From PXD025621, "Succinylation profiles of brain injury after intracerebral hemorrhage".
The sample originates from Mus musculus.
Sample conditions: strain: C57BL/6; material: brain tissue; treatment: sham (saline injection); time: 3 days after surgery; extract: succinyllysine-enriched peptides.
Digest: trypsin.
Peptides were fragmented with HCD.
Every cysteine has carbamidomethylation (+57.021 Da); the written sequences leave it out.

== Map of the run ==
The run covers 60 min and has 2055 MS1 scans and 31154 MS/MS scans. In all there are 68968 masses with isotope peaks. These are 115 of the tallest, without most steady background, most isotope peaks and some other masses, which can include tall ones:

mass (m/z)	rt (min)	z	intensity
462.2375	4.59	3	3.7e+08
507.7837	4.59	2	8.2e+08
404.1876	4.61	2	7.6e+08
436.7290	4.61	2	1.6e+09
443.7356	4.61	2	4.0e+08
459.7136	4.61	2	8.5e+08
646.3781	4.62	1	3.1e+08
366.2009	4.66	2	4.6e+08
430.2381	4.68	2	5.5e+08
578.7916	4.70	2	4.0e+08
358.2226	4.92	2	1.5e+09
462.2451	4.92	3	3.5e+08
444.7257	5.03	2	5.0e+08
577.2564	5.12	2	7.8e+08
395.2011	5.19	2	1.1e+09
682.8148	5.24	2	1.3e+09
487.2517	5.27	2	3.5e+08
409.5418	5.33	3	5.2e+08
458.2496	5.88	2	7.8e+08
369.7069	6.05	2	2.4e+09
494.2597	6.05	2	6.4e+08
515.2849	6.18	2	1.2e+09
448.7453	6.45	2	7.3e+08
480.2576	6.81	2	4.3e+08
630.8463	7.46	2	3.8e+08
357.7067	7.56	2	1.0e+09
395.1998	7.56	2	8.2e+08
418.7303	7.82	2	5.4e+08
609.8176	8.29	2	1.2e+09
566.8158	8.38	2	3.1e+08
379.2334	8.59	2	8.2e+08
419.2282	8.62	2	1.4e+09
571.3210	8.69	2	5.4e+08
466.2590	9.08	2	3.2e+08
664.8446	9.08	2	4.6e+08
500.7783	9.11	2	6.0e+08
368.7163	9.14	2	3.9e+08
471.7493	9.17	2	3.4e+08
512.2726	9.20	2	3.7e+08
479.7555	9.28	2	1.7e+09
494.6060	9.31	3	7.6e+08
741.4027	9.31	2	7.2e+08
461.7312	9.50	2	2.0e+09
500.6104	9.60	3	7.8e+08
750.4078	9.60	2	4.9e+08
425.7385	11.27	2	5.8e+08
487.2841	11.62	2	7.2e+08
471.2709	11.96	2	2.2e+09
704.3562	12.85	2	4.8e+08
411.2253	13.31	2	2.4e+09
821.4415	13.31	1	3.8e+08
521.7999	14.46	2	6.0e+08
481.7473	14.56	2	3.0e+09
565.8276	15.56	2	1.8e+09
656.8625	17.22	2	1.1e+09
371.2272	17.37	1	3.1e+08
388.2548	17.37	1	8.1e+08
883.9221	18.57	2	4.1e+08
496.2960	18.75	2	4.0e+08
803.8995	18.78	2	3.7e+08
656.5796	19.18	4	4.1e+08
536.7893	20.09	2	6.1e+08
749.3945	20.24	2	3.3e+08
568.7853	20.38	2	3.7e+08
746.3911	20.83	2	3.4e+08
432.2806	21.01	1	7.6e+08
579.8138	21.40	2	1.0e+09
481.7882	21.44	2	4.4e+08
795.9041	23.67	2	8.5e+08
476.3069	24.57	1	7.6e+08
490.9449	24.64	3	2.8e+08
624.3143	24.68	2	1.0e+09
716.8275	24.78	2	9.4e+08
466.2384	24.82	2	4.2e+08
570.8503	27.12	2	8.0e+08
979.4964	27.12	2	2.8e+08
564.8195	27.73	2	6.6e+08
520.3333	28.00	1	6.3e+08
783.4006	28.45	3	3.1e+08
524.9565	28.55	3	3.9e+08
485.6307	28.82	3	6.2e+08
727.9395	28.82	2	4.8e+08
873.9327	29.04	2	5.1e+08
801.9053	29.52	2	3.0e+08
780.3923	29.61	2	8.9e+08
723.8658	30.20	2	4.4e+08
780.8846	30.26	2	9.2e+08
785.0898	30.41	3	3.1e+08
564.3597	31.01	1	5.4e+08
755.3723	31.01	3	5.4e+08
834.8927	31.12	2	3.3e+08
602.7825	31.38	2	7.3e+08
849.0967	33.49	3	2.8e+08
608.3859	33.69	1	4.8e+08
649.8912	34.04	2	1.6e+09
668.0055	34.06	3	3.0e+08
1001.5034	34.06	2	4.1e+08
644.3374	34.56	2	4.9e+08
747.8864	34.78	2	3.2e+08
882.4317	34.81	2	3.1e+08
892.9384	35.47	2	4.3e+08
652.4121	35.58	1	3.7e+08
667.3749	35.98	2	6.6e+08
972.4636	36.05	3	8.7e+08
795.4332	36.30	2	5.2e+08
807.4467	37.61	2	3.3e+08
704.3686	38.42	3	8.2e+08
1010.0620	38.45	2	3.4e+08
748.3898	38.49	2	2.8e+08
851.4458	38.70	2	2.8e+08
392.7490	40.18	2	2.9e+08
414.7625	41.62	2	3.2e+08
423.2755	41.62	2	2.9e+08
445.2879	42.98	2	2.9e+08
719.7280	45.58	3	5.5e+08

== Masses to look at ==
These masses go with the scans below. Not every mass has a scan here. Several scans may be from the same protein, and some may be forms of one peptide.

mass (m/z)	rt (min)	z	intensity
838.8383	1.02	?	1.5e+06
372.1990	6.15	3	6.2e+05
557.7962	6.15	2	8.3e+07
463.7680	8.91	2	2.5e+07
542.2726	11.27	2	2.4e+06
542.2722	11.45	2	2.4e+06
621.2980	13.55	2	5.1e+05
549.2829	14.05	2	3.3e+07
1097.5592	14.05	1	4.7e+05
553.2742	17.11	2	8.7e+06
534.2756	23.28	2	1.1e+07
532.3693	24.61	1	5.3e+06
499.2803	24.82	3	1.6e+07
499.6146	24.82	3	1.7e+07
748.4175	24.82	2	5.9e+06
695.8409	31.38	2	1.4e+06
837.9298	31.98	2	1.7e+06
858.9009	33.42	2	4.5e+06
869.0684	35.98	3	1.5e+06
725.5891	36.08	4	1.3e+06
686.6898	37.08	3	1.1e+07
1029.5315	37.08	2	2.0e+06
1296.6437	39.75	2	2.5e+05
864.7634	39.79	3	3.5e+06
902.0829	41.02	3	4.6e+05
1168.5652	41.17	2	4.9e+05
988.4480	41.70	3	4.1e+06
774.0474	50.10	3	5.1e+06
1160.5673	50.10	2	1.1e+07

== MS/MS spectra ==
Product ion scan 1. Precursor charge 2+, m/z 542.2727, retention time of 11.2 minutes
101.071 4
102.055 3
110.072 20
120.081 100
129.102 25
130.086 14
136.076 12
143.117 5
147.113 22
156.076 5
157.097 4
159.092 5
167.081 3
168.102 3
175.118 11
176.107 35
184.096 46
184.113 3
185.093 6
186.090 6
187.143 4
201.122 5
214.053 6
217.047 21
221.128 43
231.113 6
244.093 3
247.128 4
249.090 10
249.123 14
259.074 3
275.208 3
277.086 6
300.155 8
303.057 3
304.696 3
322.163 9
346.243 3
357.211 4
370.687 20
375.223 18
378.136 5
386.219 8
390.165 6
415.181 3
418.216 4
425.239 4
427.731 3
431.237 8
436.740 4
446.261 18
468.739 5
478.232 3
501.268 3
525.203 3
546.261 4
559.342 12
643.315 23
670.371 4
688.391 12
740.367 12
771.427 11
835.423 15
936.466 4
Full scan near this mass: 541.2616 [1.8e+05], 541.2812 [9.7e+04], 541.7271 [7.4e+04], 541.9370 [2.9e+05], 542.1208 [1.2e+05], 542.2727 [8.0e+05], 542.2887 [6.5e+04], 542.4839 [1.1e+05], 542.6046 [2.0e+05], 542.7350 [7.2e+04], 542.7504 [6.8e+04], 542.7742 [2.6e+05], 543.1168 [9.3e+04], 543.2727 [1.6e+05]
Matched peaks:
y1 147.11
y2 375.22
y3 446.26
y4 559.34
y5 688.39
y6 835.42
y6++ 418.22
y7 936.47
y7++ 468.74
b2 249.12
b4 525.20
y1-H2O 129.10
y1-NH3 130.09
y2-H2O 357.21
y5-H2O 670.37
y6-CH4SO 771.43
y7-CH4SO++ 436.74
b2-H2O 231.11
a2 221.13
int(TM(+15.99)) 249.09
int(M(+15.99)E-H2O) 259.07
int(M(+15.99)E) 277.09
int(AK(+100.02)) 300.16
imm. E 102.06
imm. F 120.08
Top hit: FTM(+15.99)ELAK(+100.02)K
Posterior probability: 99%
Source protein: Glutamate dehydrogenase 1, mitochondrial (Glud1, P26443)

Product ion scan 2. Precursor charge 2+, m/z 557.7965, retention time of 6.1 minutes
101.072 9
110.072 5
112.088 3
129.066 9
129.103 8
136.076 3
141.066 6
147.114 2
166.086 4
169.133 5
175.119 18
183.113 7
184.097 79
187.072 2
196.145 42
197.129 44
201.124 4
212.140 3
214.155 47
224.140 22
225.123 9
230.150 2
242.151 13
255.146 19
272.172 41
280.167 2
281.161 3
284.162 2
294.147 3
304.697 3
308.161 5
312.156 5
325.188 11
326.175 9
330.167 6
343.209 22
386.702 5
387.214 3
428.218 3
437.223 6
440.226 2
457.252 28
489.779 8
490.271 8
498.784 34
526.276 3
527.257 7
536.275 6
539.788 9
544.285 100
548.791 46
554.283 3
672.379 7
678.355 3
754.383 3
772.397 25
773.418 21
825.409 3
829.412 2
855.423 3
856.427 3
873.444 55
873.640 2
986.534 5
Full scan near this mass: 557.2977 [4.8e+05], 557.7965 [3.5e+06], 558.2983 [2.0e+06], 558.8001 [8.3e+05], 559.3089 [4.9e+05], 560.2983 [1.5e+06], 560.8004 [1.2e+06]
Matched peaks:
y1 175.12
y2 272.17
y3 343.21
y4 457.25
y5 544.29
y7 873.44
y7++ 437.22
y8 986.53
b2 242.15
b6++ 386.70
y2-NH3 255.15
y4-NH3 440.23
y5-H2O 526.28
y5-NH3 527.26
y7-H2O 855.42
y7-NH3 856.43
y7-H2O++ 428.22
b2-H2O 224.14
b2-NH3 225.12
b3-H2O 325.19
b3-NH3 326.18
b4-NH3 554.28
b6-H2O 754.38
b7-H2O 825.41
a1 101.07
a2 214.16
prec-H2O++ 548.79
int(TK(+100.02)-H2O) 312.16
int(TK(+100.02)) 330.17
imm. R-NH3 112.09
Top hit: QLTK(+100.02)SNAPR
Posterior probability: 99%
Source protein: Glutamate dehydrogenase 1, mitochondrial (Glud1, P26443)

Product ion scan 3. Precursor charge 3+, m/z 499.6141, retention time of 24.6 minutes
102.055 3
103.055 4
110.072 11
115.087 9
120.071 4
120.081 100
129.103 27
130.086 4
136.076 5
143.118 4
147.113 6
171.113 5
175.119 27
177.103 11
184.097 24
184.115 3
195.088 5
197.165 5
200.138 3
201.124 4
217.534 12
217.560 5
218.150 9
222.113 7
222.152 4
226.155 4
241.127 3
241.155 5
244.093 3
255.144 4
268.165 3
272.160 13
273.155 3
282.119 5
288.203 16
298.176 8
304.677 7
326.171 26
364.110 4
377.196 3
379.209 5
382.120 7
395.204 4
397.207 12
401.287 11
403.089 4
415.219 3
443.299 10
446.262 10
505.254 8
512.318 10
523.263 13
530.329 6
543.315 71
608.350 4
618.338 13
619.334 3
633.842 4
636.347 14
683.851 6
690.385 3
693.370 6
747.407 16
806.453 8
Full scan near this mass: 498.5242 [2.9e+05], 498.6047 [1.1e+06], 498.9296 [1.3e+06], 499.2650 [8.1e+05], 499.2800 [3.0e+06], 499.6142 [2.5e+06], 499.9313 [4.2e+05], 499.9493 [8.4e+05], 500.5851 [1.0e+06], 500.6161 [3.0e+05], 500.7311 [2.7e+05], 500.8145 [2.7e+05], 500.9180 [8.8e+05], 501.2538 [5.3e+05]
Matched peaks:
y1 147.11
y2 218.15
y3 446.26
y4 543.32
y4++ 272.16
y5 690.39
y6 747.41
b3 379.21
b5 523.26
b6 636.35
b8 806.45
y1-H2O 129.10
y1-NH3 130.09
y2-H2O 200.14
y2-NH3 201.12
y11-NH3++ 619.33
b5-H2O 505.25
b6-H2O 618.34
a6 608.35
int(LG-CO) 143.12
int(LG) 171.11
int(HG) 195.09
int(HGS) 282.12
int(PK(+100.02)-CO) 298.18
int(PK(+100.02)) 326.17
int(HGSI) 395.20
int(PK(+100.02)A) 397.21
imm. H 110.07
imm. F 120.08
Top hit: LQHGSILGFPK(+100.02)AK selected as M+1
Posterior probability: 90%
Source protein: Glutamate dehydrogenase 1, mitochondrial (Glud1, P26443)

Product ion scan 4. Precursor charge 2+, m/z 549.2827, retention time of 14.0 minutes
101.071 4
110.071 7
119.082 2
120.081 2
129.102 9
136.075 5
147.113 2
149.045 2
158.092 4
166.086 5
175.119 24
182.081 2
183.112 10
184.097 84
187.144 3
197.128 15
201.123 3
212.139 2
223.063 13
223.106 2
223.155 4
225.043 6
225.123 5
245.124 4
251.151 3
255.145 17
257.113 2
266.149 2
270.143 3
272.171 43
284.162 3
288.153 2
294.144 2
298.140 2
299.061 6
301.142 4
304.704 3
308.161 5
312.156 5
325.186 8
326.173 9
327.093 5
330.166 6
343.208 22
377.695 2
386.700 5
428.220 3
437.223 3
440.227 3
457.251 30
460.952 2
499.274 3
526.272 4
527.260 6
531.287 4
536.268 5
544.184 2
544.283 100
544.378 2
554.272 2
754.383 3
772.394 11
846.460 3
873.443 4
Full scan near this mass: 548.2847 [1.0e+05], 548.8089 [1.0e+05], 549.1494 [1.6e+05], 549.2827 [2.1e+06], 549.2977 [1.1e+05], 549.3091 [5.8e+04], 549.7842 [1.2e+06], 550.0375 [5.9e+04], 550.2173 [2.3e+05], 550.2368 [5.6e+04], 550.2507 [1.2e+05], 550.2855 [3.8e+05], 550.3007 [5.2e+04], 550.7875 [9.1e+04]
Against scan 2, this peptide measures about 17.03 Da lighter. The peaks in common include that scan's y1, y2, y3, y4, y5, y7 and y7++. Moved by the same mass: scan 2's b2 to 225.12.
Matched peaks:
y1 175.12
y2 272.17
y3 343.21
y4 457.25
y5 544.28
y6 772.39
y6++ 386.70
y7 873.44
y7++ 437.22
b2 225.12
b3 326.17
y1-NH3 158.09
y2-NH3 255.15
y4-NH3 440.23
y5-H2O 526.27
y5-NH3 527.26
y6-H2O 754.38
y6-H2O++ 377.70
y7-H2O++ 428.22
b3-H2O 308.16
b4-H2O 536.27
b5-H2O++ 312.16
a2 197.13
int(TK(+100.02)) 330.17
imm. Q 101.07
Top hit: (-17.03)-QLTK(+100.02)SNAPR
Posterior probability: 99%
Source protein: Glutamate dehydrogenase 1, mitochondrial (Glud1, P26443)

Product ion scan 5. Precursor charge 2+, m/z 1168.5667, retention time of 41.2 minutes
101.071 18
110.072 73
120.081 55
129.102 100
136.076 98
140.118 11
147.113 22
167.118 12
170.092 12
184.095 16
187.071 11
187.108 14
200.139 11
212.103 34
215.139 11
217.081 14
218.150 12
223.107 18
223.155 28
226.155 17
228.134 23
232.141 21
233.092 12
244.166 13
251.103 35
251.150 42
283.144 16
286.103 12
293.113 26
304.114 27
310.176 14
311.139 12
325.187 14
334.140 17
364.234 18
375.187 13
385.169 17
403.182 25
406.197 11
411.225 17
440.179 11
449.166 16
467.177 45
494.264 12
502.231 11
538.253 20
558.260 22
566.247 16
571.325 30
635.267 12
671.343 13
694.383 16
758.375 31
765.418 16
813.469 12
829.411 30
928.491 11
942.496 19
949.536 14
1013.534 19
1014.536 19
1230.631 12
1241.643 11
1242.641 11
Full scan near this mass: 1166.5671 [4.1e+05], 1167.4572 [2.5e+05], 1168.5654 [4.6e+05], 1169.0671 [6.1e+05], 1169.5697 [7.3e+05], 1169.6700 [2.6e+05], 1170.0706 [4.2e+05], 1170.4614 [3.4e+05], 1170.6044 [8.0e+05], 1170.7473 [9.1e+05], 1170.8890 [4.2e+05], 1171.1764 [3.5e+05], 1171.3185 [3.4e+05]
Matched peaks:
y1 147.11
y2 310.18
y3 411.23
y4 558.26
y5 671.34
y6 758.38
y7 829.41
y8 942.50
y9 1013.53
y10 1241.64
b2 251.10
b4 467.18
b5 566.25
y1-H2O 129.10
y4-CH4SO 494.26
y7-CH4SO 765.42
y9-CH4SO 949.54
b2-H2O 233.09
b3-H2O 334.14
b4-H2O 449.17
b6-H2O 635.27
a2 223.11
a5 538.25
int(STD-H2O) 286.10
int(STD) 304.11
int(STDV) 403.18
imm. Y 136.08
y9 13C 1014.54
y10 13C 1242.64
Top hit: YSTDVSVDEVK(+100.02)ALASLM(+15.99)TYK
Posterior probability: 99%
Source protein: Glutamate dehydrogenase 1, mitochondrial (Glud1, P26443)

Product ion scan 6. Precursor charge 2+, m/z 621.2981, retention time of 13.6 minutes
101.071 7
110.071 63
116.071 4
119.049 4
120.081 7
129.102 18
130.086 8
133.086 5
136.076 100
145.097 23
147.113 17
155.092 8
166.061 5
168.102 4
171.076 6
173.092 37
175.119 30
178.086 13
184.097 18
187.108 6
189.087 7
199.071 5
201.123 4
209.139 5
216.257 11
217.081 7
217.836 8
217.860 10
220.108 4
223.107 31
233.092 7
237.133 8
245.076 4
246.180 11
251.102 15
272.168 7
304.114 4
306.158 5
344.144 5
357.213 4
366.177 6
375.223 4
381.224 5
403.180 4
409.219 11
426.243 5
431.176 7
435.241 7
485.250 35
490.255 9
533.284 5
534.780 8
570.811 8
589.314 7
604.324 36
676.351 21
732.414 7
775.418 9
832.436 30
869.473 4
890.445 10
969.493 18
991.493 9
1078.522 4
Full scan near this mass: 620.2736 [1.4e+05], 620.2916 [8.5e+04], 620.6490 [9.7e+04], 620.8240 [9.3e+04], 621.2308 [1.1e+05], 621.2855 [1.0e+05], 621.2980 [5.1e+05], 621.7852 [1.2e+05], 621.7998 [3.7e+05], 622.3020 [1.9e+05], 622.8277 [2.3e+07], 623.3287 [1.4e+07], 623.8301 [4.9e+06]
Matched peaks:
y1 147.11
y2 246.18
y3 375.22
y4 490.26
y5 589.31
y6 676.35
y7 775.42
y8 890.45
y9 991.49
y10 1078.52
b2 251.10
y1-H2O 129.10
y1-NH3 130.09
y3-H2O 357.21
b2-H2O 233.09
a2 223.11
int(STD) 304.11
int(VDE) 344.14
int(STDV) 403.18
int(SVDE) 431.18
imm. Y 136.08
Top hit: YSTDVSVDEVK
Posterior probability: 99%
Source protein: Glutamate dehydrogenase 1, mitochondrial (Glud1, P26443)

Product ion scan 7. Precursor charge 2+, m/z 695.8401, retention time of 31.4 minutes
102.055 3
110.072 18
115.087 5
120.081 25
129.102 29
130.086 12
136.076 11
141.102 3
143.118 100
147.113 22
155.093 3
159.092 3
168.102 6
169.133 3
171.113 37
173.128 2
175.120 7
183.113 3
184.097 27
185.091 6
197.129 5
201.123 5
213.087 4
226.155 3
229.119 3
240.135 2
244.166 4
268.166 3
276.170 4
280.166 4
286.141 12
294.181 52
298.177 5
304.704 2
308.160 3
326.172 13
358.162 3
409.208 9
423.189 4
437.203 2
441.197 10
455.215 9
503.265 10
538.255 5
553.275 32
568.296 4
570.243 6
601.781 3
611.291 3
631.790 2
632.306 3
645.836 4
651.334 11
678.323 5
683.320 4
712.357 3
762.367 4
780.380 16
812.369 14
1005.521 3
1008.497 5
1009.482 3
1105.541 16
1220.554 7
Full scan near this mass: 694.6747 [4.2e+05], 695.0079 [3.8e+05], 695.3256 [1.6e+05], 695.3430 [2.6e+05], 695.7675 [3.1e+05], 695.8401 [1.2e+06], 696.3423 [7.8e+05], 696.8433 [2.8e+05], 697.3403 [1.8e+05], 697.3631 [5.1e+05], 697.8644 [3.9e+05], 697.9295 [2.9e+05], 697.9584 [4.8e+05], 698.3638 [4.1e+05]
Matched peaks:
y1 147.11
y2 294.18
y3 409.21
y4 538.26
y5 651.33
y5++ 326.17
y6 780.38
y7 1008.50
y8 1105.54
y8++ 553.28
b2 171.11
b3 286.14
y1-H2O 129.10
y1-NH3 130.09
y2-H2O 276.17
y6-H2O 762.37
y9-H2O++ 601.78
a2 143.12
int(DP-CO) 185.09
int(ID-CO) 201.12
int(DP) 213.09
int(ID) 229.12
int(K(+100.02)E) 358.16
int(PK(+100.02)E-H2O) 437.20
int(DPK(+100.02)) 441.20
int(PK(+100.02)E) 455.22
int(PK(+100.02)EL) 568.30
int(DPK(+100.02)E) 570.24
int(PK(+100.02)ELED) 812.37
imm. E 102.06
imm. F 120.08
Top hit: GIDPK(+100.02)ELEDFK
Posterior probability: 90%
Source protein: Glutamate dehydrogenase 1, mitochondrial (Glud1, P26443)

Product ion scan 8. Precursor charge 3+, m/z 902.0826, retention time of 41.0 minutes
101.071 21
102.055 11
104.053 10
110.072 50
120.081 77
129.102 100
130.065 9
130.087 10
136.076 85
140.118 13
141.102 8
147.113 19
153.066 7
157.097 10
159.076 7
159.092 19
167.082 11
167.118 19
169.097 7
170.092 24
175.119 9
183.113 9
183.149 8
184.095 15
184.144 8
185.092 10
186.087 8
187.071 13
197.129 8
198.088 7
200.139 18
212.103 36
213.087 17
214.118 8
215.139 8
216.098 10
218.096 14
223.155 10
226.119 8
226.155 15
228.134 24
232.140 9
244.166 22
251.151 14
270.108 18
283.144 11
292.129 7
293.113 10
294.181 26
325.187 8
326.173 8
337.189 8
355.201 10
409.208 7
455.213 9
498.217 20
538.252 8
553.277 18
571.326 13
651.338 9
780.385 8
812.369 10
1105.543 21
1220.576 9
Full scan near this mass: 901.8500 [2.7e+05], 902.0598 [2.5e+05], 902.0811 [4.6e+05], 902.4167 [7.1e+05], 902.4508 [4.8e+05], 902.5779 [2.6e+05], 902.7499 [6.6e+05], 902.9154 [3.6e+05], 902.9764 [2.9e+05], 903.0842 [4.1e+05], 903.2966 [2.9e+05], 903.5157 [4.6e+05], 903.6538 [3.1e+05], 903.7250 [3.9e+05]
Matched peaks:
y1 147.11
y2 294.18
y3 409.21
y4 538.25
y5 651.34
y5++ 326.17
y6 780.39
y8 1105.54
y8++ 553.28
y9 1220.58
b2 157.10
b3 214.12
y1-NH3 130.09
a2 129.10
int(PDG) 270.11
int(PK(+100.02)E) 455.21
int(PDGID) 498.22
int(PK(+100.02)ELED) 812.37
imm. E 102.06
imm. F 120.08
imm. W 159.09
Top hit: GVGESDGSIWNPDGIDPK(+100.02)ELEDFK
Posterior probability: 40%
Source protein: Glutamate dehydrogenase 1, mitochondrial (Glud1, P26443), if the peptide is right

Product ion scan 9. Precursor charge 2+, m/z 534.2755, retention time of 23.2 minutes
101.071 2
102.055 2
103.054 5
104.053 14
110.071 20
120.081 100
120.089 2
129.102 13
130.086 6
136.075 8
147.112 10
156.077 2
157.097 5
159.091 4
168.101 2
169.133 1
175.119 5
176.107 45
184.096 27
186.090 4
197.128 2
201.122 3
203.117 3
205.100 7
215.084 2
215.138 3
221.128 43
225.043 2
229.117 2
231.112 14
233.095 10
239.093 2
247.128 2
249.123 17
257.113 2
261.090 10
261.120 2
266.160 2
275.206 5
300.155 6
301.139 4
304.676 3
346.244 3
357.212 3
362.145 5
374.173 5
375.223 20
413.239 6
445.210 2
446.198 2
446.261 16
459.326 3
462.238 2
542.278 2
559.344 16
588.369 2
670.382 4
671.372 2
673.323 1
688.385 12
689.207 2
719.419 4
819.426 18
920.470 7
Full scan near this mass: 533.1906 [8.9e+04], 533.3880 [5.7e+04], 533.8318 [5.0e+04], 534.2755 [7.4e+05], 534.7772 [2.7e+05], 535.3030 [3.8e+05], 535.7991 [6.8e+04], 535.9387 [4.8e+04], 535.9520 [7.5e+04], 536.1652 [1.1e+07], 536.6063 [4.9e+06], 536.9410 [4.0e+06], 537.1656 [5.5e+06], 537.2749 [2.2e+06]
Relative to scan 1, this peptide measures about 15.99 Da lighter. Shared peaks include scan 1's b2, y1, y2, y3, y4 and y5. Shifted by that mass: scan 1's y6 to 819.43, y7 to 920.47.
Matched peaks:
y1 147.11
y2 375.22
y3 446.26
y4 559.34
y5 688.39
y6 819.43
y7 920.47
b2 249.12
y1-H2O 129.10
y1-NH3 130.09
y2-H2O 357.21
b2-H2O 231.11
a2 221.13
int(TM-CO) 205.10
int(TM-H2O) 215.08
int(TM) 233.10
int(ME) 261.09
int(AK(+100.02)) 300.16
int(MEL) 374.17
int(LAK(+100.02)) 413.24
int(MELA) 445.21
int(ELAK(+100.02)) 542.28
imm. E 102.06
imm. M 104.05
imm. F 120.08
Top hit: FTMELAK(+100.02)K
Posterior probability: 99%
Source protein: Glutamate dehydrogenase 1, mitochondrial (Glud1, P26443)

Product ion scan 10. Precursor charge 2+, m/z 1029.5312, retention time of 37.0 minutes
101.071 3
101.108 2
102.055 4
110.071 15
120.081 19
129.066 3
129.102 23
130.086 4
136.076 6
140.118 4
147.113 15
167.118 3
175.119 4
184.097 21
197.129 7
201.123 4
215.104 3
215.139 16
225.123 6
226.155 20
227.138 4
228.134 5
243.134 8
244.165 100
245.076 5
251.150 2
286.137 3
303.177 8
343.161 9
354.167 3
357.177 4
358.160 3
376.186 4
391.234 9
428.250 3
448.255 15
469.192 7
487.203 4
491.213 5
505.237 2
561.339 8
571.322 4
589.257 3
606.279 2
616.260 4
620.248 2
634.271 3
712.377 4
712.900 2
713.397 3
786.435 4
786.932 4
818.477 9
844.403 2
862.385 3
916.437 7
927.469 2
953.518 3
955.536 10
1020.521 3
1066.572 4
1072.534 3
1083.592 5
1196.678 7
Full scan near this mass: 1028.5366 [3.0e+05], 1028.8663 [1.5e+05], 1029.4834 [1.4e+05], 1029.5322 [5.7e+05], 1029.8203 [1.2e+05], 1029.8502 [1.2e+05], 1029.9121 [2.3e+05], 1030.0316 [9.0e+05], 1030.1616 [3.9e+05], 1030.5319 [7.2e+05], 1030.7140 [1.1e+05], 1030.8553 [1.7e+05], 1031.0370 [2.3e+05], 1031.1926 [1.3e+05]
Matched peaks:
y1 147.11
y2 244.17
y3 391.23
y4 448.26
y5 561.34
y8 818.48
y9 955.54
y10 1083.59
y11 1196.68
y12++ 712.90
y13++ 786.44
b2 243.13
b4 487.20
b5 634.27
b6 862.39
y1-H2O 129.10
y1-NH3 130.09
y2-H2O 226.16
y2-NH3 227.14
y10-NH3 1066.57
b2-H2O 225.12
b3-H2O 354.17
b4-H2O 469.19
b5-H2O 616.26
a1 102.06
a2 215.14
a5 606.28
prec-H2O++ 1020.52
int(SI) 201.12
int(ED) 245.08
int(LED) 358.16
int(FK(+100.02)) 376.19
int(DFK(+100.02)) 491.21
imm. Q 101.07
imm. K 101.11
imm. H 110.07
imm. F 120.08
y12++ 13C 713.40
y13++ 13C 786.93
Top hit: ELEDFK(+100.02)LQHGSILGFPK
Posterior probability: 99%
Source protein: Glutamate dehydrogenase 1, mitochondrial (Glud1, P26443)

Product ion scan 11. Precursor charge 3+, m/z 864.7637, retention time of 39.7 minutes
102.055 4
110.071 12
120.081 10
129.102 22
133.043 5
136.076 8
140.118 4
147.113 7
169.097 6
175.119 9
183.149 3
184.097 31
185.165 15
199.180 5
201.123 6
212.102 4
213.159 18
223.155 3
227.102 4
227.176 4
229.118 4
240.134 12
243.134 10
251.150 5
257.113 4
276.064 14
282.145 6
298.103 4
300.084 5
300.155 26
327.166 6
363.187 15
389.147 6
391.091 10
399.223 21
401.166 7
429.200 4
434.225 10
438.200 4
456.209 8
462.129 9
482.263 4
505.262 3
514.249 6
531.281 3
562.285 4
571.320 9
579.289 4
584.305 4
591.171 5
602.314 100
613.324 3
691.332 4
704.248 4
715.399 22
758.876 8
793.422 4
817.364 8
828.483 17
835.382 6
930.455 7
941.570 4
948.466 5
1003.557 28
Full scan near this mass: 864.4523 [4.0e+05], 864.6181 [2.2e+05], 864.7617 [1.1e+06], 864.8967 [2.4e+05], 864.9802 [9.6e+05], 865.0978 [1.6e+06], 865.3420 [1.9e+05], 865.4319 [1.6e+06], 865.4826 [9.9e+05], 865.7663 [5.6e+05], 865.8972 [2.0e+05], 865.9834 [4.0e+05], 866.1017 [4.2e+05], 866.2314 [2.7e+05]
Matched peaks:
y1 147.11
y3 363.19
y4 434.23
y5 505.26
y6 602.31
y7 715.40
y8 828.48
y9 941.57
b2 300.16
b3 399.22
b4 562.29
b5 691.33
b7 835.38
b8 948.47
b9++ 531.28
y1-H2O 129.10
y6-H2O 584.31
b2-H2O 282.15
b8-H2O 930.46
int(PA) 169.10
int(IL-CO) 199.18
int(SI) 201.12
int(IL) 227.18
int(DI) 229.12
int(PAA) 240.13
int(LE) 243.13
int(DC) 276.06
int(PAAS) 327.17
int(CDI) 389.15
int(DCD) 391.09
int(LEAD) 429.20
int(PAASE) 456.21
int(ADCD) 462.13
imm. E 102.06
imm. C(cam) 133.04
imm. Y 136.08
Top hit: AK(+100.02)VYEGSILEADCDILIPAASEK
Posterior probability: 99%
Source protein: Glutamate dehydrogenase 1, mitochondrial (Glud1, P26443)

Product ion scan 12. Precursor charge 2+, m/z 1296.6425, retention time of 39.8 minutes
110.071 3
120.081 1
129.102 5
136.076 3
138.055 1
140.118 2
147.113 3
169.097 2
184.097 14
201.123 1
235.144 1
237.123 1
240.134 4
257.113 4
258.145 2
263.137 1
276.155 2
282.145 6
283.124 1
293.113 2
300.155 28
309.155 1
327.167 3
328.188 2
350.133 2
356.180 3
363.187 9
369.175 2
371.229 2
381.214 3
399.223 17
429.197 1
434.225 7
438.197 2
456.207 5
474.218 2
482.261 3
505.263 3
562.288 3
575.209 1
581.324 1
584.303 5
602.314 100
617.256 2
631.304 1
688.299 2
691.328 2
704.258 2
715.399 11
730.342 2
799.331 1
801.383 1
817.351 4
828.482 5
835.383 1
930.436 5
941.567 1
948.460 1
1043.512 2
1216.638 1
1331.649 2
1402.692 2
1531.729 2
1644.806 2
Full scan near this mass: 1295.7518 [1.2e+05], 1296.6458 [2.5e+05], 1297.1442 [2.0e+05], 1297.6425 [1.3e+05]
The same neutral mass as scan 11, at another charge and at about the same time. Recurring here: that scan's y1, y3, y4, y5, y6, y7, y8 and y9.
Matched peaks:
y1 147.11
y2 276.16
y3 363.19
y4 434.23
y5 505.26
y6 602.31
y7 715.40
y8 828.48
y9 941.57
y12 1331.65
y13 1402.69
y14 1531.73
y15 1644.81
b2 300.16
b3 399.22
b4 562.29
b5 691.33
b7 835.38
b8 948.46
y1-H2O 129.10
y2-H2O 258.15
y6-H2O 584.30
b2-H2O 282.15
b3-H2O 381.21
b6-H2O 730.34
b14-H2O++ 817.35
b16-H2O++ 930.44
a3 371.23
int(PA) 169.10
int(SI) 201.12
int(VY-CO) 235.14
int(PAA) 240.13
int(VY) 263.14
int(YE) 293.11
int(PAAS) 327.17
int(K(+100.02)V) 328.19
int(YEG) 350.13
int(LEAD) 429.20
int(PAASE) 456.21
imm. Y 136.08
Top hit: AK(+100.02)VYEGSILEADCDILIPAASEK
Posterior probability: 99%
Source protein: Glutamate dehydrogenase 1, mitochondrial (Glud1, P26443)

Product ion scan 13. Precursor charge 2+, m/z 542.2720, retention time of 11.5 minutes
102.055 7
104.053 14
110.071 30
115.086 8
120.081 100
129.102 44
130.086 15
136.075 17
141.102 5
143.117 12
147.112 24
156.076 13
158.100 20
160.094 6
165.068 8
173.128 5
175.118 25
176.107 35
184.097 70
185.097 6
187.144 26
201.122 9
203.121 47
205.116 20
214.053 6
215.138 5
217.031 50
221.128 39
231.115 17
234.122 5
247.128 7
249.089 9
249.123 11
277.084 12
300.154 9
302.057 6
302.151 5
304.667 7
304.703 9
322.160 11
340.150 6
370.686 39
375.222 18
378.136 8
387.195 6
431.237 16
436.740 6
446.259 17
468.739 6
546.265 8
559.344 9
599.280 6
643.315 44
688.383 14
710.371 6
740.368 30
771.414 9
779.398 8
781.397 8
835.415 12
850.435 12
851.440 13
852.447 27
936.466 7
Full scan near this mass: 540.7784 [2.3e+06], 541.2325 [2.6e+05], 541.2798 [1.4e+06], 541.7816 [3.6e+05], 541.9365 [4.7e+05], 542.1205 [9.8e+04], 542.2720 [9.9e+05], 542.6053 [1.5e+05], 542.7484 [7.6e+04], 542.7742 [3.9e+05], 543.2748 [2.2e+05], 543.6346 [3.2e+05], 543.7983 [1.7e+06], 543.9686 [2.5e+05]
The same precursor as scan 1 and at about the same time. Recurring here: that scan's y1, y2, y3, y4, y5, y6, y7 and y7++.
Matched peaks:
y1 147.11
y2 375.22
y3 446.26
y4 559.34
y5 688.38
y6 835.42
y7 936.47
y7++ 468.74
b2 249.12
y1-H2O 129.10
y1-NH3 130.09
y7-CH4SO++ 436.74
b2-H2O 231.12
a2 221.13
imm. E 102.06
imm. M 104.05
imm. F 120.08
Top hit: FTM(+15.99)ELAK(+100.02)K
Posterior probability: 99%
Source protein: Glutamate dehydrogenase 1, mitochondrial (Glud1, P26443)

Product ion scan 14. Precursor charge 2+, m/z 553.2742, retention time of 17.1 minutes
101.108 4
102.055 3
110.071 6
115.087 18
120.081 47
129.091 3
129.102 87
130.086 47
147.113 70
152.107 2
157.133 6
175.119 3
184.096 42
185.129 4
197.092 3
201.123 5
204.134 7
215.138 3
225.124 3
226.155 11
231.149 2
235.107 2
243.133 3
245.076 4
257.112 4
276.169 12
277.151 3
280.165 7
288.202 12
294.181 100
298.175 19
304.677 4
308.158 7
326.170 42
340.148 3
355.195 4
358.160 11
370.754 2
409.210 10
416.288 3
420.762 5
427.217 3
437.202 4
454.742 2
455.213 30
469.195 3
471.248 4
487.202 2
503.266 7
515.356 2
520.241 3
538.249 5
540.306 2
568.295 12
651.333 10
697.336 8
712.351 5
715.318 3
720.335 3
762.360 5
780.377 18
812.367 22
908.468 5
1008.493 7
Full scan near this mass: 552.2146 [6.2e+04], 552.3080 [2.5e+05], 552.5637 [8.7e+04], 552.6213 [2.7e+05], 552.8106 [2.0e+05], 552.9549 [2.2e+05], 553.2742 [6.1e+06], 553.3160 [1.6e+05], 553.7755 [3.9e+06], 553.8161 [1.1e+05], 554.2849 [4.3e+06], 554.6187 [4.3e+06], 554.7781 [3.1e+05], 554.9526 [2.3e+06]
Compared with scan 7, this peptide measures about 285.13 Da lighter. The peaks in common include scan 7's y1, y2, y3, y4, y5, y6 and y7.
Matched peaks:
y1 147.11
y2 294.18
y3 409.21
y4 538.25
y5 651.33
y6 780.38
y7 1008.49
b2 326.17
b3 455.21
b4 568.30
b5 697.34
b6 812.37
y1-H2O 129.10
y1-NH3 130.09
y2-H2O 276.17
y2-NH3 277.15
y4-H2O 520.24
y6-H2O 762.36
b2-H2O 308.16
b3-H2O 437.20
a2 298.18
a3 427.22
a4 540.31
int(EL-CO) 215.14
int(EL-H2O) 225.12
int(EL) 243.13
int(ED) 245.08
int(K(+100.02)E-H2O) 340.15
int(K(+100.02)E) 358.16
int(K(+100.02)EL) 471.25
int(ELED) 487.20
imm. K 101.11
imm. E 102.06
imm. F 120.08
Top hit: PK(+100.02)ELEDFK
Posterior probability: 90%
Source protein: Glutamate dehydrogenase 1, mitochondrial (Glud1, P26443)

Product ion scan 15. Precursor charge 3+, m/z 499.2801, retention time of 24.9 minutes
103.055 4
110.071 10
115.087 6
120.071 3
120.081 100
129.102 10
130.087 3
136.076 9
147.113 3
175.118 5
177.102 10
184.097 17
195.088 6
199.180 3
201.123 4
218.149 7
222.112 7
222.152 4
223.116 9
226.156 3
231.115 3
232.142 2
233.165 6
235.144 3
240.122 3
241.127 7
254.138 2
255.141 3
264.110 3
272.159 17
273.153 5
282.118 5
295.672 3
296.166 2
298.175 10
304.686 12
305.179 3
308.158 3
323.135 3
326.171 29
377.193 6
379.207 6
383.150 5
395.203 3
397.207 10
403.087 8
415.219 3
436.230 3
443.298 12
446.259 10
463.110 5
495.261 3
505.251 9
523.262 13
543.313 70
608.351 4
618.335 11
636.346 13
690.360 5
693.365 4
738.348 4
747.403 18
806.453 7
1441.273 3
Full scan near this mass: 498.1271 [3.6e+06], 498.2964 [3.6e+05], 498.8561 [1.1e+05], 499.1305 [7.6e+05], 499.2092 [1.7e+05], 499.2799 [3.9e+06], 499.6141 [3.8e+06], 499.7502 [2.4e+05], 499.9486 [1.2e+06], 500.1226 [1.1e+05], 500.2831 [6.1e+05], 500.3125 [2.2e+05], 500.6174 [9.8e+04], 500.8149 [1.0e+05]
Matched peaks:
y1 147.11
y2 218.15
y3 446.26
y4 543.31
y4++ 272.16
y6 747.40
b3 379.21
b4 436.23
b5 523.26
b6 636.35
b8 806.45
y1-H2O 129.10
y1-NH3 130.09
y2-NH3 201.12
b5-H2O 505.25
b6-H2O 618.34
a6 608.35
int(HG) 195.09
int(HGS-H2O) 264.11
int(HGS) 282.12
int(PK(+100.02)-CO) 298.18
int(PK(+100.02)) 326.17
int(HGSI) 395.20
int(PK(+100.02)A) 397.21
imm. H 110.07
imm. F 120.08
Top hit: LQHGSILGFPK(+100.02)AK
Posterior probability: 99%
Source protein: Glutamate dehydrogenase 1, mitochondrial (Glud1, P26443)

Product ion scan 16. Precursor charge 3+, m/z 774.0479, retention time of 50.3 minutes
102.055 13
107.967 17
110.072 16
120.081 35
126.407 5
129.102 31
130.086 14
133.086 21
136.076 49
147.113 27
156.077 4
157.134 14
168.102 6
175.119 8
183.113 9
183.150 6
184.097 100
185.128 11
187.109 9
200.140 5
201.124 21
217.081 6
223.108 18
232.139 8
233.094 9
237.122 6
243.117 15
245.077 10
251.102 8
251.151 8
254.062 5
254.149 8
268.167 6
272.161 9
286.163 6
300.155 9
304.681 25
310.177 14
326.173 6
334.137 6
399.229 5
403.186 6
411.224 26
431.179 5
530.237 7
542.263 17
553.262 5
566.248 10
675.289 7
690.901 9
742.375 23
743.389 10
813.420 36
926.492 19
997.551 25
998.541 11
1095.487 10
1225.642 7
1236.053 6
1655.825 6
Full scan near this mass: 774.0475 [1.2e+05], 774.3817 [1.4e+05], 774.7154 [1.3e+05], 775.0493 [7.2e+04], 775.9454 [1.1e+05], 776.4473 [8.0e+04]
Compared with scan 5, this peptide measures about 16.00 Da lighter. Recurring here: that scan's b2, b5, y1, y2 and y3. Moved by the same mass: scan 5's y4 to 542.26, y6 to 742.38, y7 to 813.42, y8 to 926.49, y9 to 997.55.
Matched peaks:
y1 147.11
y2 310.18
y3 411.22
y4 542.26
y6 742.38
y7 813.42
y8 926.49
y9 997.55
y10 1225.64
b2 251.10
b5 566.25
b10 1095.49
y1-H2O 129.10
y1-NH3 130.09
b2-H2O 233.09
b3-H2O 334.14
a2 223.11
int(LAS-H2O) 254.15
int(LAS) 272.16
int(STDV) 403.19
int(SVDE) 431.18
imm. E 102.06
imm. Y 136.08
Top hit: YSTDVSVDEVK(+100.02)ALASLMTYK
Posterior probability: 99%
Source protein: Glutamate dehydrogenase 1, mitochondrial (Glud1, P26443)

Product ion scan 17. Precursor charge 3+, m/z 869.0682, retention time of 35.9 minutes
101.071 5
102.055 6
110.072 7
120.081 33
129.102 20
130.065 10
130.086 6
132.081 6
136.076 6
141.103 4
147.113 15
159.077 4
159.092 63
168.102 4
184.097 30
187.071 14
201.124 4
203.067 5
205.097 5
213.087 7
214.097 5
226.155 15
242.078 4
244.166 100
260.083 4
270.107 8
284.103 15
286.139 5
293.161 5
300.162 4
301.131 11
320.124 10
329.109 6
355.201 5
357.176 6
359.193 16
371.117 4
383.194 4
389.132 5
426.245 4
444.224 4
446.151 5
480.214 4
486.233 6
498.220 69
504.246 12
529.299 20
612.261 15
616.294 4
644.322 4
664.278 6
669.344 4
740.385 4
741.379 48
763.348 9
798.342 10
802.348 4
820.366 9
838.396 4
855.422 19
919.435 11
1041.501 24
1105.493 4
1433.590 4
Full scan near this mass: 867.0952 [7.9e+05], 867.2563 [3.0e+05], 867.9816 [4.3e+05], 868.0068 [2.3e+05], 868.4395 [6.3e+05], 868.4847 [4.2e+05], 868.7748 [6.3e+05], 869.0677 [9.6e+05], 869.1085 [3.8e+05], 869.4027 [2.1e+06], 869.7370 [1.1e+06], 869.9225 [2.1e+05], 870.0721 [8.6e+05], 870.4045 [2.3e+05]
Matched peaks:
y1 147.11
y2 244.17
y3 359.19
y5 529.30
y6 644.32
y7 741.38
y8 855.42
y9 1041.50
b2 205.10
b4 504.25
b5 664.28
b6 763.35
b7 820.37
b8 919.44
b10 1105.49
y1-H2O 129.10
y1-NH3 130.09
y2-H2O 226.16
y8-NH3 838.40
b4-H2O 486.23
b7-H2O 802.35
b9-NH3++ 480.21
b14-H2O 1433.59
int(GE-CO) 159.08
int(GE) 187.07
int(SI) 201.12
int(SD) 203.07
int(PD) 213.09
int(PDG) 270.11
int(VGE) 286.14
int(WN) 301.13
int(GAK(+100.02)) 357.18
int(PDGI) 383.19
int(GESD) 389.13
int(GSIW) 444.22
int(PDGID) 498.22
imm. E 102.06
imm. F 120.08
imm. W 159.09
Top hit: FGAK(+100.02)CVGVGESDGSIWNPDGIDPK
Posterior probability: 99%
Source protein: Glutamate dehydrogenase 1, mitochondrial (Glud1, P26443)

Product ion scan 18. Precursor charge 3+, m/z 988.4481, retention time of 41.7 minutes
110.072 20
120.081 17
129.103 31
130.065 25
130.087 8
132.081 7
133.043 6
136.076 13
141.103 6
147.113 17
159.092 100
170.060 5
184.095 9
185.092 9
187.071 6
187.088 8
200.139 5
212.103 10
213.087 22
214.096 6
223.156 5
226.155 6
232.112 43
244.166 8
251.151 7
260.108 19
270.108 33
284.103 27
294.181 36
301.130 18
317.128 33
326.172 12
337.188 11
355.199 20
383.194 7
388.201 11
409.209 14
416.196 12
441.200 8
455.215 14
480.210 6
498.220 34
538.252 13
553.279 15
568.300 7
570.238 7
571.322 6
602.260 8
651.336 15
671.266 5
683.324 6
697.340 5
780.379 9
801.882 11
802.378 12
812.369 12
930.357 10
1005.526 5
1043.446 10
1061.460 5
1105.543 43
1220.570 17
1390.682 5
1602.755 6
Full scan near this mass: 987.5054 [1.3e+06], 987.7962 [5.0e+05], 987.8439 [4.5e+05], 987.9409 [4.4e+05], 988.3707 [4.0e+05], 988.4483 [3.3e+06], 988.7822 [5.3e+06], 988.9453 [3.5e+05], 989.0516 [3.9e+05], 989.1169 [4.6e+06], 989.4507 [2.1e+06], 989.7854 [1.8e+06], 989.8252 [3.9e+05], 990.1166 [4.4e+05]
Against scan 7, this peptide measures about 1572.66 Da heavier. The peaks in common include that scan's y2, y3, y4, y5, y5++, y6, y8 and y8++.
Matched peaks:
y1 147.11
y2 294.18
y3 409.21
y4 538.25
y5 651.34
y5++ 326.17
y6 780.38
y8 1105.54
y8++ 553.28
y9 1220.57
y11 1390.68
y13 1602.76
y13++ 801.88
b2 260.11
b3 317.13
b4 416.20
b6 602.26
b11 1061.46
y1-H2O 129.10
y1-NH3 130.09
b10-H2O 930.36
b11-H2O 1043.45
a1 133.04
a2 232.11
a4 388.20
int(PD-CO) 185.09
int(GE) 187.07
int(NP) 212.10
int(PD) 213.09
int(PDG) 270.11
int(WN) 301.13
int(PDGI) 383.19
int(DPK(+100.02)) 441.20
int(PK(+100.02)E) 455.22
int(PDGID) 498.22
int(PK(+100.02)EL) 568.30
int(DPK(+100.02)E) 570.24
int(PK(+100.02)ELE) 697.34
int(PK(+100.02)ELED) 812.37
imm. F 120.08
imm. W 159.09
y13++ 13C 802.38
Top hit: CVGVGESDGSIWNPDGIDPK(+100.02)ELEDFK
Posterior probability: 99%
Source protein: Glutamate dehydrogenase 1, mitochondrial (Glud1, P26443)

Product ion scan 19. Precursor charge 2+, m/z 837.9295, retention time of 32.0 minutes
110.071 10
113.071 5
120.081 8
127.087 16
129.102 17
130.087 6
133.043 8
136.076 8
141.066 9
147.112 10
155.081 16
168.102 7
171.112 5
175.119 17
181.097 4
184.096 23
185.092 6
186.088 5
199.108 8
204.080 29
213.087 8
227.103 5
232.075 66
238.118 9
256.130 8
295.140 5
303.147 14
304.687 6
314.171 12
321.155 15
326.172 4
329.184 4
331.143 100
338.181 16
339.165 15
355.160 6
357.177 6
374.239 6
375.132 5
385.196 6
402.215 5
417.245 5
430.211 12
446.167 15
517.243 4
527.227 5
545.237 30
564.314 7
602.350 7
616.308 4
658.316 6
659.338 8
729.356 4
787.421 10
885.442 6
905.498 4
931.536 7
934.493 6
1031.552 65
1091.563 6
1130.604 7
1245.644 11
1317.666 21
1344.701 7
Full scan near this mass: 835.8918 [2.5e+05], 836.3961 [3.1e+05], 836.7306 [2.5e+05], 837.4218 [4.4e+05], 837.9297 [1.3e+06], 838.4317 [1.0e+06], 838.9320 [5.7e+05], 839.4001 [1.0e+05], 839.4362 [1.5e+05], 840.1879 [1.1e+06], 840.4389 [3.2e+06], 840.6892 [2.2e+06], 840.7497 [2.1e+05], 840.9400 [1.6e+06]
Matched peaks:
y1 147.11
y4 374.24
y5 602.35
y8 787.42
y9 934.49
y10 1031.55
y12 1245.64
y13 1344.70
b2 232.08
b3 331.14
b4 430.21
b5 545.24
y1-H2O 129.10
y1-NH3 130.09
b5-H2O 527.23
a1 133.04
a2 204.08
a3 303.15
a4 402.22
a5 517.24
int(AV) 171.11
int(GGA) 186.09
int(VVD) 314.17
int(GAK(+100.02)) 357.18
int(PFGGAK(+100.02)) 658.32
imm. F 120.08
Top hit: CAVVDVPFGGAK(+100.02)AGVK
Posterior probability: 99%
Source protein: Glutamate dehydrogenase 1, mitochondrial (Glud1, P26443)

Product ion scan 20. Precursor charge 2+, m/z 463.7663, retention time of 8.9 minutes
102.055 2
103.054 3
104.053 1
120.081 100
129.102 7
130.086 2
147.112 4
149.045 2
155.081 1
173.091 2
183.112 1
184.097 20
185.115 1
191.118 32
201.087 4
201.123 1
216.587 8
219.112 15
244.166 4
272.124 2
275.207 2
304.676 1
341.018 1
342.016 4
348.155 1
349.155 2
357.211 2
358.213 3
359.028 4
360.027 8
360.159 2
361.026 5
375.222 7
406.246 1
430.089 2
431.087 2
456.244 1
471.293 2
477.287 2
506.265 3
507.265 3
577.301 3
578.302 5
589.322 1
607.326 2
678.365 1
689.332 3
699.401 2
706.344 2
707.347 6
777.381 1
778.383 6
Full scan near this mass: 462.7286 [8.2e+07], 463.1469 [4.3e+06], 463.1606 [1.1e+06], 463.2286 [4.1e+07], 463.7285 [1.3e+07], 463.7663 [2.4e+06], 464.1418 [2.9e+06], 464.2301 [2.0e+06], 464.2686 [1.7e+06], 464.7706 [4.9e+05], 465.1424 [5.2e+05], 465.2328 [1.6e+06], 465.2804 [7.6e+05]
Matched peaks:
y1 147.11
y2 244.17
y3 358.21
y4 471.29
y5 699.40
b4 456.24
y1-H2O 129.10
y1-NH3 130.09
Top hit: AGVK(+100.02)INPK
Posterior probability: 90%
Source protein: Glutamate dehydrogenase 1, mitochondrial (Glud1, P26443)

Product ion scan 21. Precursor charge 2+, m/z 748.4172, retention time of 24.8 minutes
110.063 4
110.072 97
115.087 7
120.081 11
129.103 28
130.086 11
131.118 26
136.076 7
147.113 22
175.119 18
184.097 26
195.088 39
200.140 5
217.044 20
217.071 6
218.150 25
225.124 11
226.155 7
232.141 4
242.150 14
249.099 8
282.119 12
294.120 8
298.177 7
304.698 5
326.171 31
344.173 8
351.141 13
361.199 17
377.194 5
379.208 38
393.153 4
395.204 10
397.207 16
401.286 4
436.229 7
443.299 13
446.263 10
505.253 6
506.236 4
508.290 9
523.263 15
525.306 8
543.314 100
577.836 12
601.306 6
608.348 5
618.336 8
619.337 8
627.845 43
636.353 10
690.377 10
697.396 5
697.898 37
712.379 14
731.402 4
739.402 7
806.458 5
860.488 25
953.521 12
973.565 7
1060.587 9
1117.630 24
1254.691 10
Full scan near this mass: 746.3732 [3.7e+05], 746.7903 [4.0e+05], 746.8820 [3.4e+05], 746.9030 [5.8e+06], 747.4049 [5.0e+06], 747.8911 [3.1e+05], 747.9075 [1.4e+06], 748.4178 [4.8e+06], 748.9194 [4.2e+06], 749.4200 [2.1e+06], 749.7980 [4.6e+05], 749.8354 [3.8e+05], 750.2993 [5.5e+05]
Same neutral mass as scan 15, in a different charge state and at about the same time. Recurring here: that scan's b4, b5, b6, b8, y1, y2, y3 and y4.
Matched peaks:
y1 147.11
y2 218.15
y3 446.26
y4 543.31
y5 690.38
y7 860.49
y8 973.57
y9 1060.59
y10 1117.63
y11 1254.69
y11++ 627.85
b2 242.15
b3 379.21
b4 436.23
b5 523.26
b6 636.35
b8 806.46
b9 953.52
y1-H2O 129.10
y1-NH3 130.09
y2-H2O 200.14
y4-H2O 525.31
y11-NH3++ 619.34
b2-NH3 225.12
b3-H2O 361.20
b5-H2O 505.25
b5-NH3 506.24
b6-H2O 618.34
a6 608.35
prec-H2O++ 739.40
int(HG) 195.09
int(HGS) 282.12
int(PK(+100.02)-CO) 298.18
int(PK(+100.02)) 326.17
int(HGSI) 395.20
int(PK(+100.02)A) 397.21
imm. H 110.07
imm. F 120.08
Top hit: LQHGSILGFPK(+100.02)AK
Posterior probability: 99%
Source protein: Glutamate dehydrogenase 1, mitochondrial (Glud1, P26443)

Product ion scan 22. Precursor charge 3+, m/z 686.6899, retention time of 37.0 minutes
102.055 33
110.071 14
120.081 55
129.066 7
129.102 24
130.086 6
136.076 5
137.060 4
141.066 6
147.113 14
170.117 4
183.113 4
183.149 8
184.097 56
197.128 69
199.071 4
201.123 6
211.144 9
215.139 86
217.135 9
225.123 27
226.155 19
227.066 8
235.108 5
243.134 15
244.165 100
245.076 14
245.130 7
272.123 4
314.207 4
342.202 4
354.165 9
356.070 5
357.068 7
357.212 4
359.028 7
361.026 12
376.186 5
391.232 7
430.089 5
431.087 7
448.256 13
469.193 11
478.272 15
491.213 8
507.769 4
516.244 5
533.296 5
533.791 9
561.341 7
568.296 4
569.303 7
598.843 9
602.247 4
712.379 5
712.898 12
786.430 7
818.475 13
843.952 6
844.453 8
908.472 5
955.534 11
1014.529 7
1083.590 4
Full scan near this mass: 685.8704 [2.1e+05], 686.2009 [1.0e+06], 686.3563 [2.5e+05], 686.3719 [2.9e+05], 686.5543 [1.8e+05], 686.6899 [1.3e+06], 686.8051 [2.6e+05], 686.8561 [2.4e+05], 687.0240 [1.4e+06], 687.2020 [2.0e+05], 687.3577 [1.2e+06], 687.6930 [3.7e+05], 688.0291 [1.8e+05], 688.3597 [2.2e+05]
The same neutral mass as scan 10, in a different charge state and at about the same time. The peaks in common include scan 10's y3, y4, y5, y8, y9, y10, y12++ and y13++.
Matched peaks:
y1 147.11
y2 244.17
y3 391.23
y4 448.26
y5 561.34
y8 818.48
y9 955.53
y9++ 478.27
y10 1083.59
y11++ 598.84
y12++ 712.90
y13++ 786.43
y14++ 843.95
y15++ 908.47
b2 243.13
y1-H2O 129.10
y1-NH3 130.09
y2-H2O 226.16
y10-H2O++ 533.30
y10-NH3++ 533.79
b2-H2O 225.12
b3-H2O 354.17
b4-H2O 469.19
a1 102.06
a2 215.14
int(SI-H2O) 183.11
int(SI) 201.12
int(FP-CO) 217.14
int(ED-H2O) 227.07
int(ED) 245.08
int(FP) 245.13
int(SIL) 314.21
int(K(+100.02)L) 342.20
int(FK(+100.02)) 376.19
int(DFK(+100.02)) 491.21
imm. H 110.07
imm. F 120.08
y14++ 13C 844.45
Top hit: ELEDFK(+100.02)LQHGSILGFPK
Posterior probability: 99%
Source protein: Glutamate dehydrogenase 1, mitochondrial (Glud1, P26443)

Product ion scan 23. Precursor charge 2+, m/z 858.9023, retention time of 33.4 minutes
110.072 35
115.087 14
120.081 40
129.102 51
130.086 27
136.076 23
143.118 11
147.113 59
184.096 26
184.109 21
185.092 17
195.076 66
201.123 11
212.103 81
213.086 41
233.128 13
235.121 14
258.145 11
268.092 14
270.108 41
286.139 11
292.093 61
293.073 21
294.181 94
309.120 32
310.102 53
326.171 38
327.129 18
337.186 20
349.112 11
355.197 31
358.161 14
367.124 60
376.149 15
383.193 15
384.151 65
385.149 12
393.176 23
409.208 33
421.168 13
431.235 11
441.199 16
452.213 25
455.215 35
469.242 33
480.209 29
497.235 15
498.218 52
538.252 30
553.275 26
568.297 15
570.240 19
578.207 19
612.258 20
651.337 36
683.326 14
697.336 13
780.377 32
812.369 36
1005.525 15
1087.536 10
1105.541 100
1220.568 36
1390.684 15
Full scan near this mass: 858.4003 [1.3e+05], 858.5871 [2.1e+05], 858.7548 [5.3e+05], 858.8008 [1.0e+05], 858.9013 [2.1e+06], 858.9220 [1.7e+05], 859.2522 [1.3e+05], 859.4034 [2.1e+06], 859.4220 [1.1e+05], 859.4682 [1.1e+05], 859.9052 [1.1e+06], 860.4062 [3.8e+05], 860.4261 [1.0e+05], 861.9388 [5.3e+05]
Compared with scan 7, the neutral mass is about 326.12 Da heavier. The peaks in common include that scan's y1, y2, y3, y4, y5, y6, y8 and y8++. Shifted by that mass: that scan's b2 to 497.24 (b5 here), b3 to 612.26 (b6 here).
Matched peaks:
y1 147.11
y2 294.18
y3 409.21
y4 538.25
y5 651.34
y6 780.38
y8 1105.54
y8++ 553.28
y9 1220.57
y11 1390.68
b2 212.10
b3 327.13
b4 384.15
b5 497.24
b6 612.26
y1-H2O 129.10
y1-NH3 130.09
y8-H2O 1087.54
b2-NH3 195.08
b3-H2O 309.12
b3-NH3 310.10
b4-NH3 367.12
b5-NH3 480.21
a2 184.11
a5 469.24
int(PD-CO) 185.09
int(PD) 213.09
int(PDG) 270.11
int(DGI) 286.14
int(PK(+100.02)) 326.17
int(K(+100.02)E) 358.16
int(PDGI) 383.19
int(DPK(+100.02)) 441.20
int(PK(+100.02)E) 455.22
int(PDGID) 498.22
int(PK(+100.02)EL) 568.30
int(DPK(+100.02)E) 570.24
int(PK(+100.02)ELE) 697.34
int(PK(+100.02)ELED) 812.37
imm. F 120.08
Top hit: NPDGIDPK(+100.02)ELEDFK
Posterior probability: 90%
Source protein: Glutamate dehydrogenase 1, mitochondrial (Glud1, P26443)

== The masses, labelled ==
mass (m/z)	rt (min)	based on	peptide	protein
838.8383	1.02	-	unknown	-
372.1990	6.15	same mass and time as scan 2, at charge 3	QLTK(+100.02)SNAPR	Glud1
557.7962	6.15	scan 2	QLTK(+100.02)SNAPR	Glud1
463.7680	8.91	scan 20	AGVK(+100.02)INPK	Glud1
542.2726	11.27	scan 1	FTM(+15.99)ELAK(+100.02)K	Glud1
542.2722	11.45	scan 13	FTM(+15.99)ELAK(+100.02)K	Glud1
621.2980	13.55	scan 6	YSTDVSVDEVK	Glud1
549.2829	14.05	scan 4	(-17.03)-QLTK(+100.02)SNAPR	Glud1
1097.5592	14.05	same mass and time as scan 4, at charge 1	(-17.03)-QLTK(+100.02)SNAPR	Glud1
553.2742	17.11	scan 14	PK(+100.02)ELEDFK	Glud1
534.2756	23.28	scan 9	FTMELAK(+100.02)K	Glud1
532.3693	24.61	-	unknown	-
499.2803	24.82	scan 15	LQHGSILGFPK(+100.02)AK	Glud1
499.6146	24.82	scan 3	LQHGSILGFPK(+100.02)AK selected as M+1	Glud1
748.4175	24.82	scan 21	LQHGSILGFPK(+100.02)AK	Glud1
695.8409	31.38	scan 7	GIDPK(+100.02)ELEDFK	Glud1
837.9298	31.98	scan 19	CAVVDVPFGGAK(+100.02)AGVK	Glud1
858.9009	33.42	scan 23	NPDGIDPK(+100.02)ELEDFK	Glud1
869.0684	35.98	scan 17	FGAK(+100.02)CVGVGESDGSIWNPDGIDPK	Glud1
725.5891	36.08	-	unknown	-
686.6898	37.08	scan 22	ELEDFK(+100.02)LQHGSILGFPK	Glud1
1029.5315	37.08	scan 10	ELEDFK(+100.02)LQHGSILGFPK	Glud1
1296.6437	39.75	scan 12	AK(+100.02)VYEGSILEADCDILIPAASEK	Glud1
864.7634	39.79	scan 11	AK(+100.02)VYEGSILEADCDILIPAASEK	Glud1
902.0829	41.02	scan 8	GVGESDGSIWNPDGIDPK(+100.02)ELEDFK (only a guess)	Glud1, if the peptide is right
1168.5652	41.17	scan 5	YSTDVSVDEVK(+100.02)ALASLM(+15.99)TYK	Glud1
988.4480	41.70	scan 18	CVGVGESDGSIWNPDGIDPK(+100.02)ELEDFK	Glud1
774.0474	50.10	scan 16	YSTDVSVDEVK(+100.02)ALASLMTYK	Glud1
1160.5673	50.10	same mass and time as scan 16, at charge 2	YSTDVSVDEVK(+100.02)ALASLMTYK	Glud1

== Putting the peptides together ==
- Scans 1, 2, 3, 4, 5, 6, 7, 9, 10, 11, 12, 13, 14, 15, 16, 17, 18, 19, 20, 21, 22 and 23: 14 peptides of Glutamate dehydrogenase 1, mitochondrial (Glud1, P26443). These scans cover residues 152-191, 205-212 and 323-395 of its 558 residues. Scan 8 may belong here too.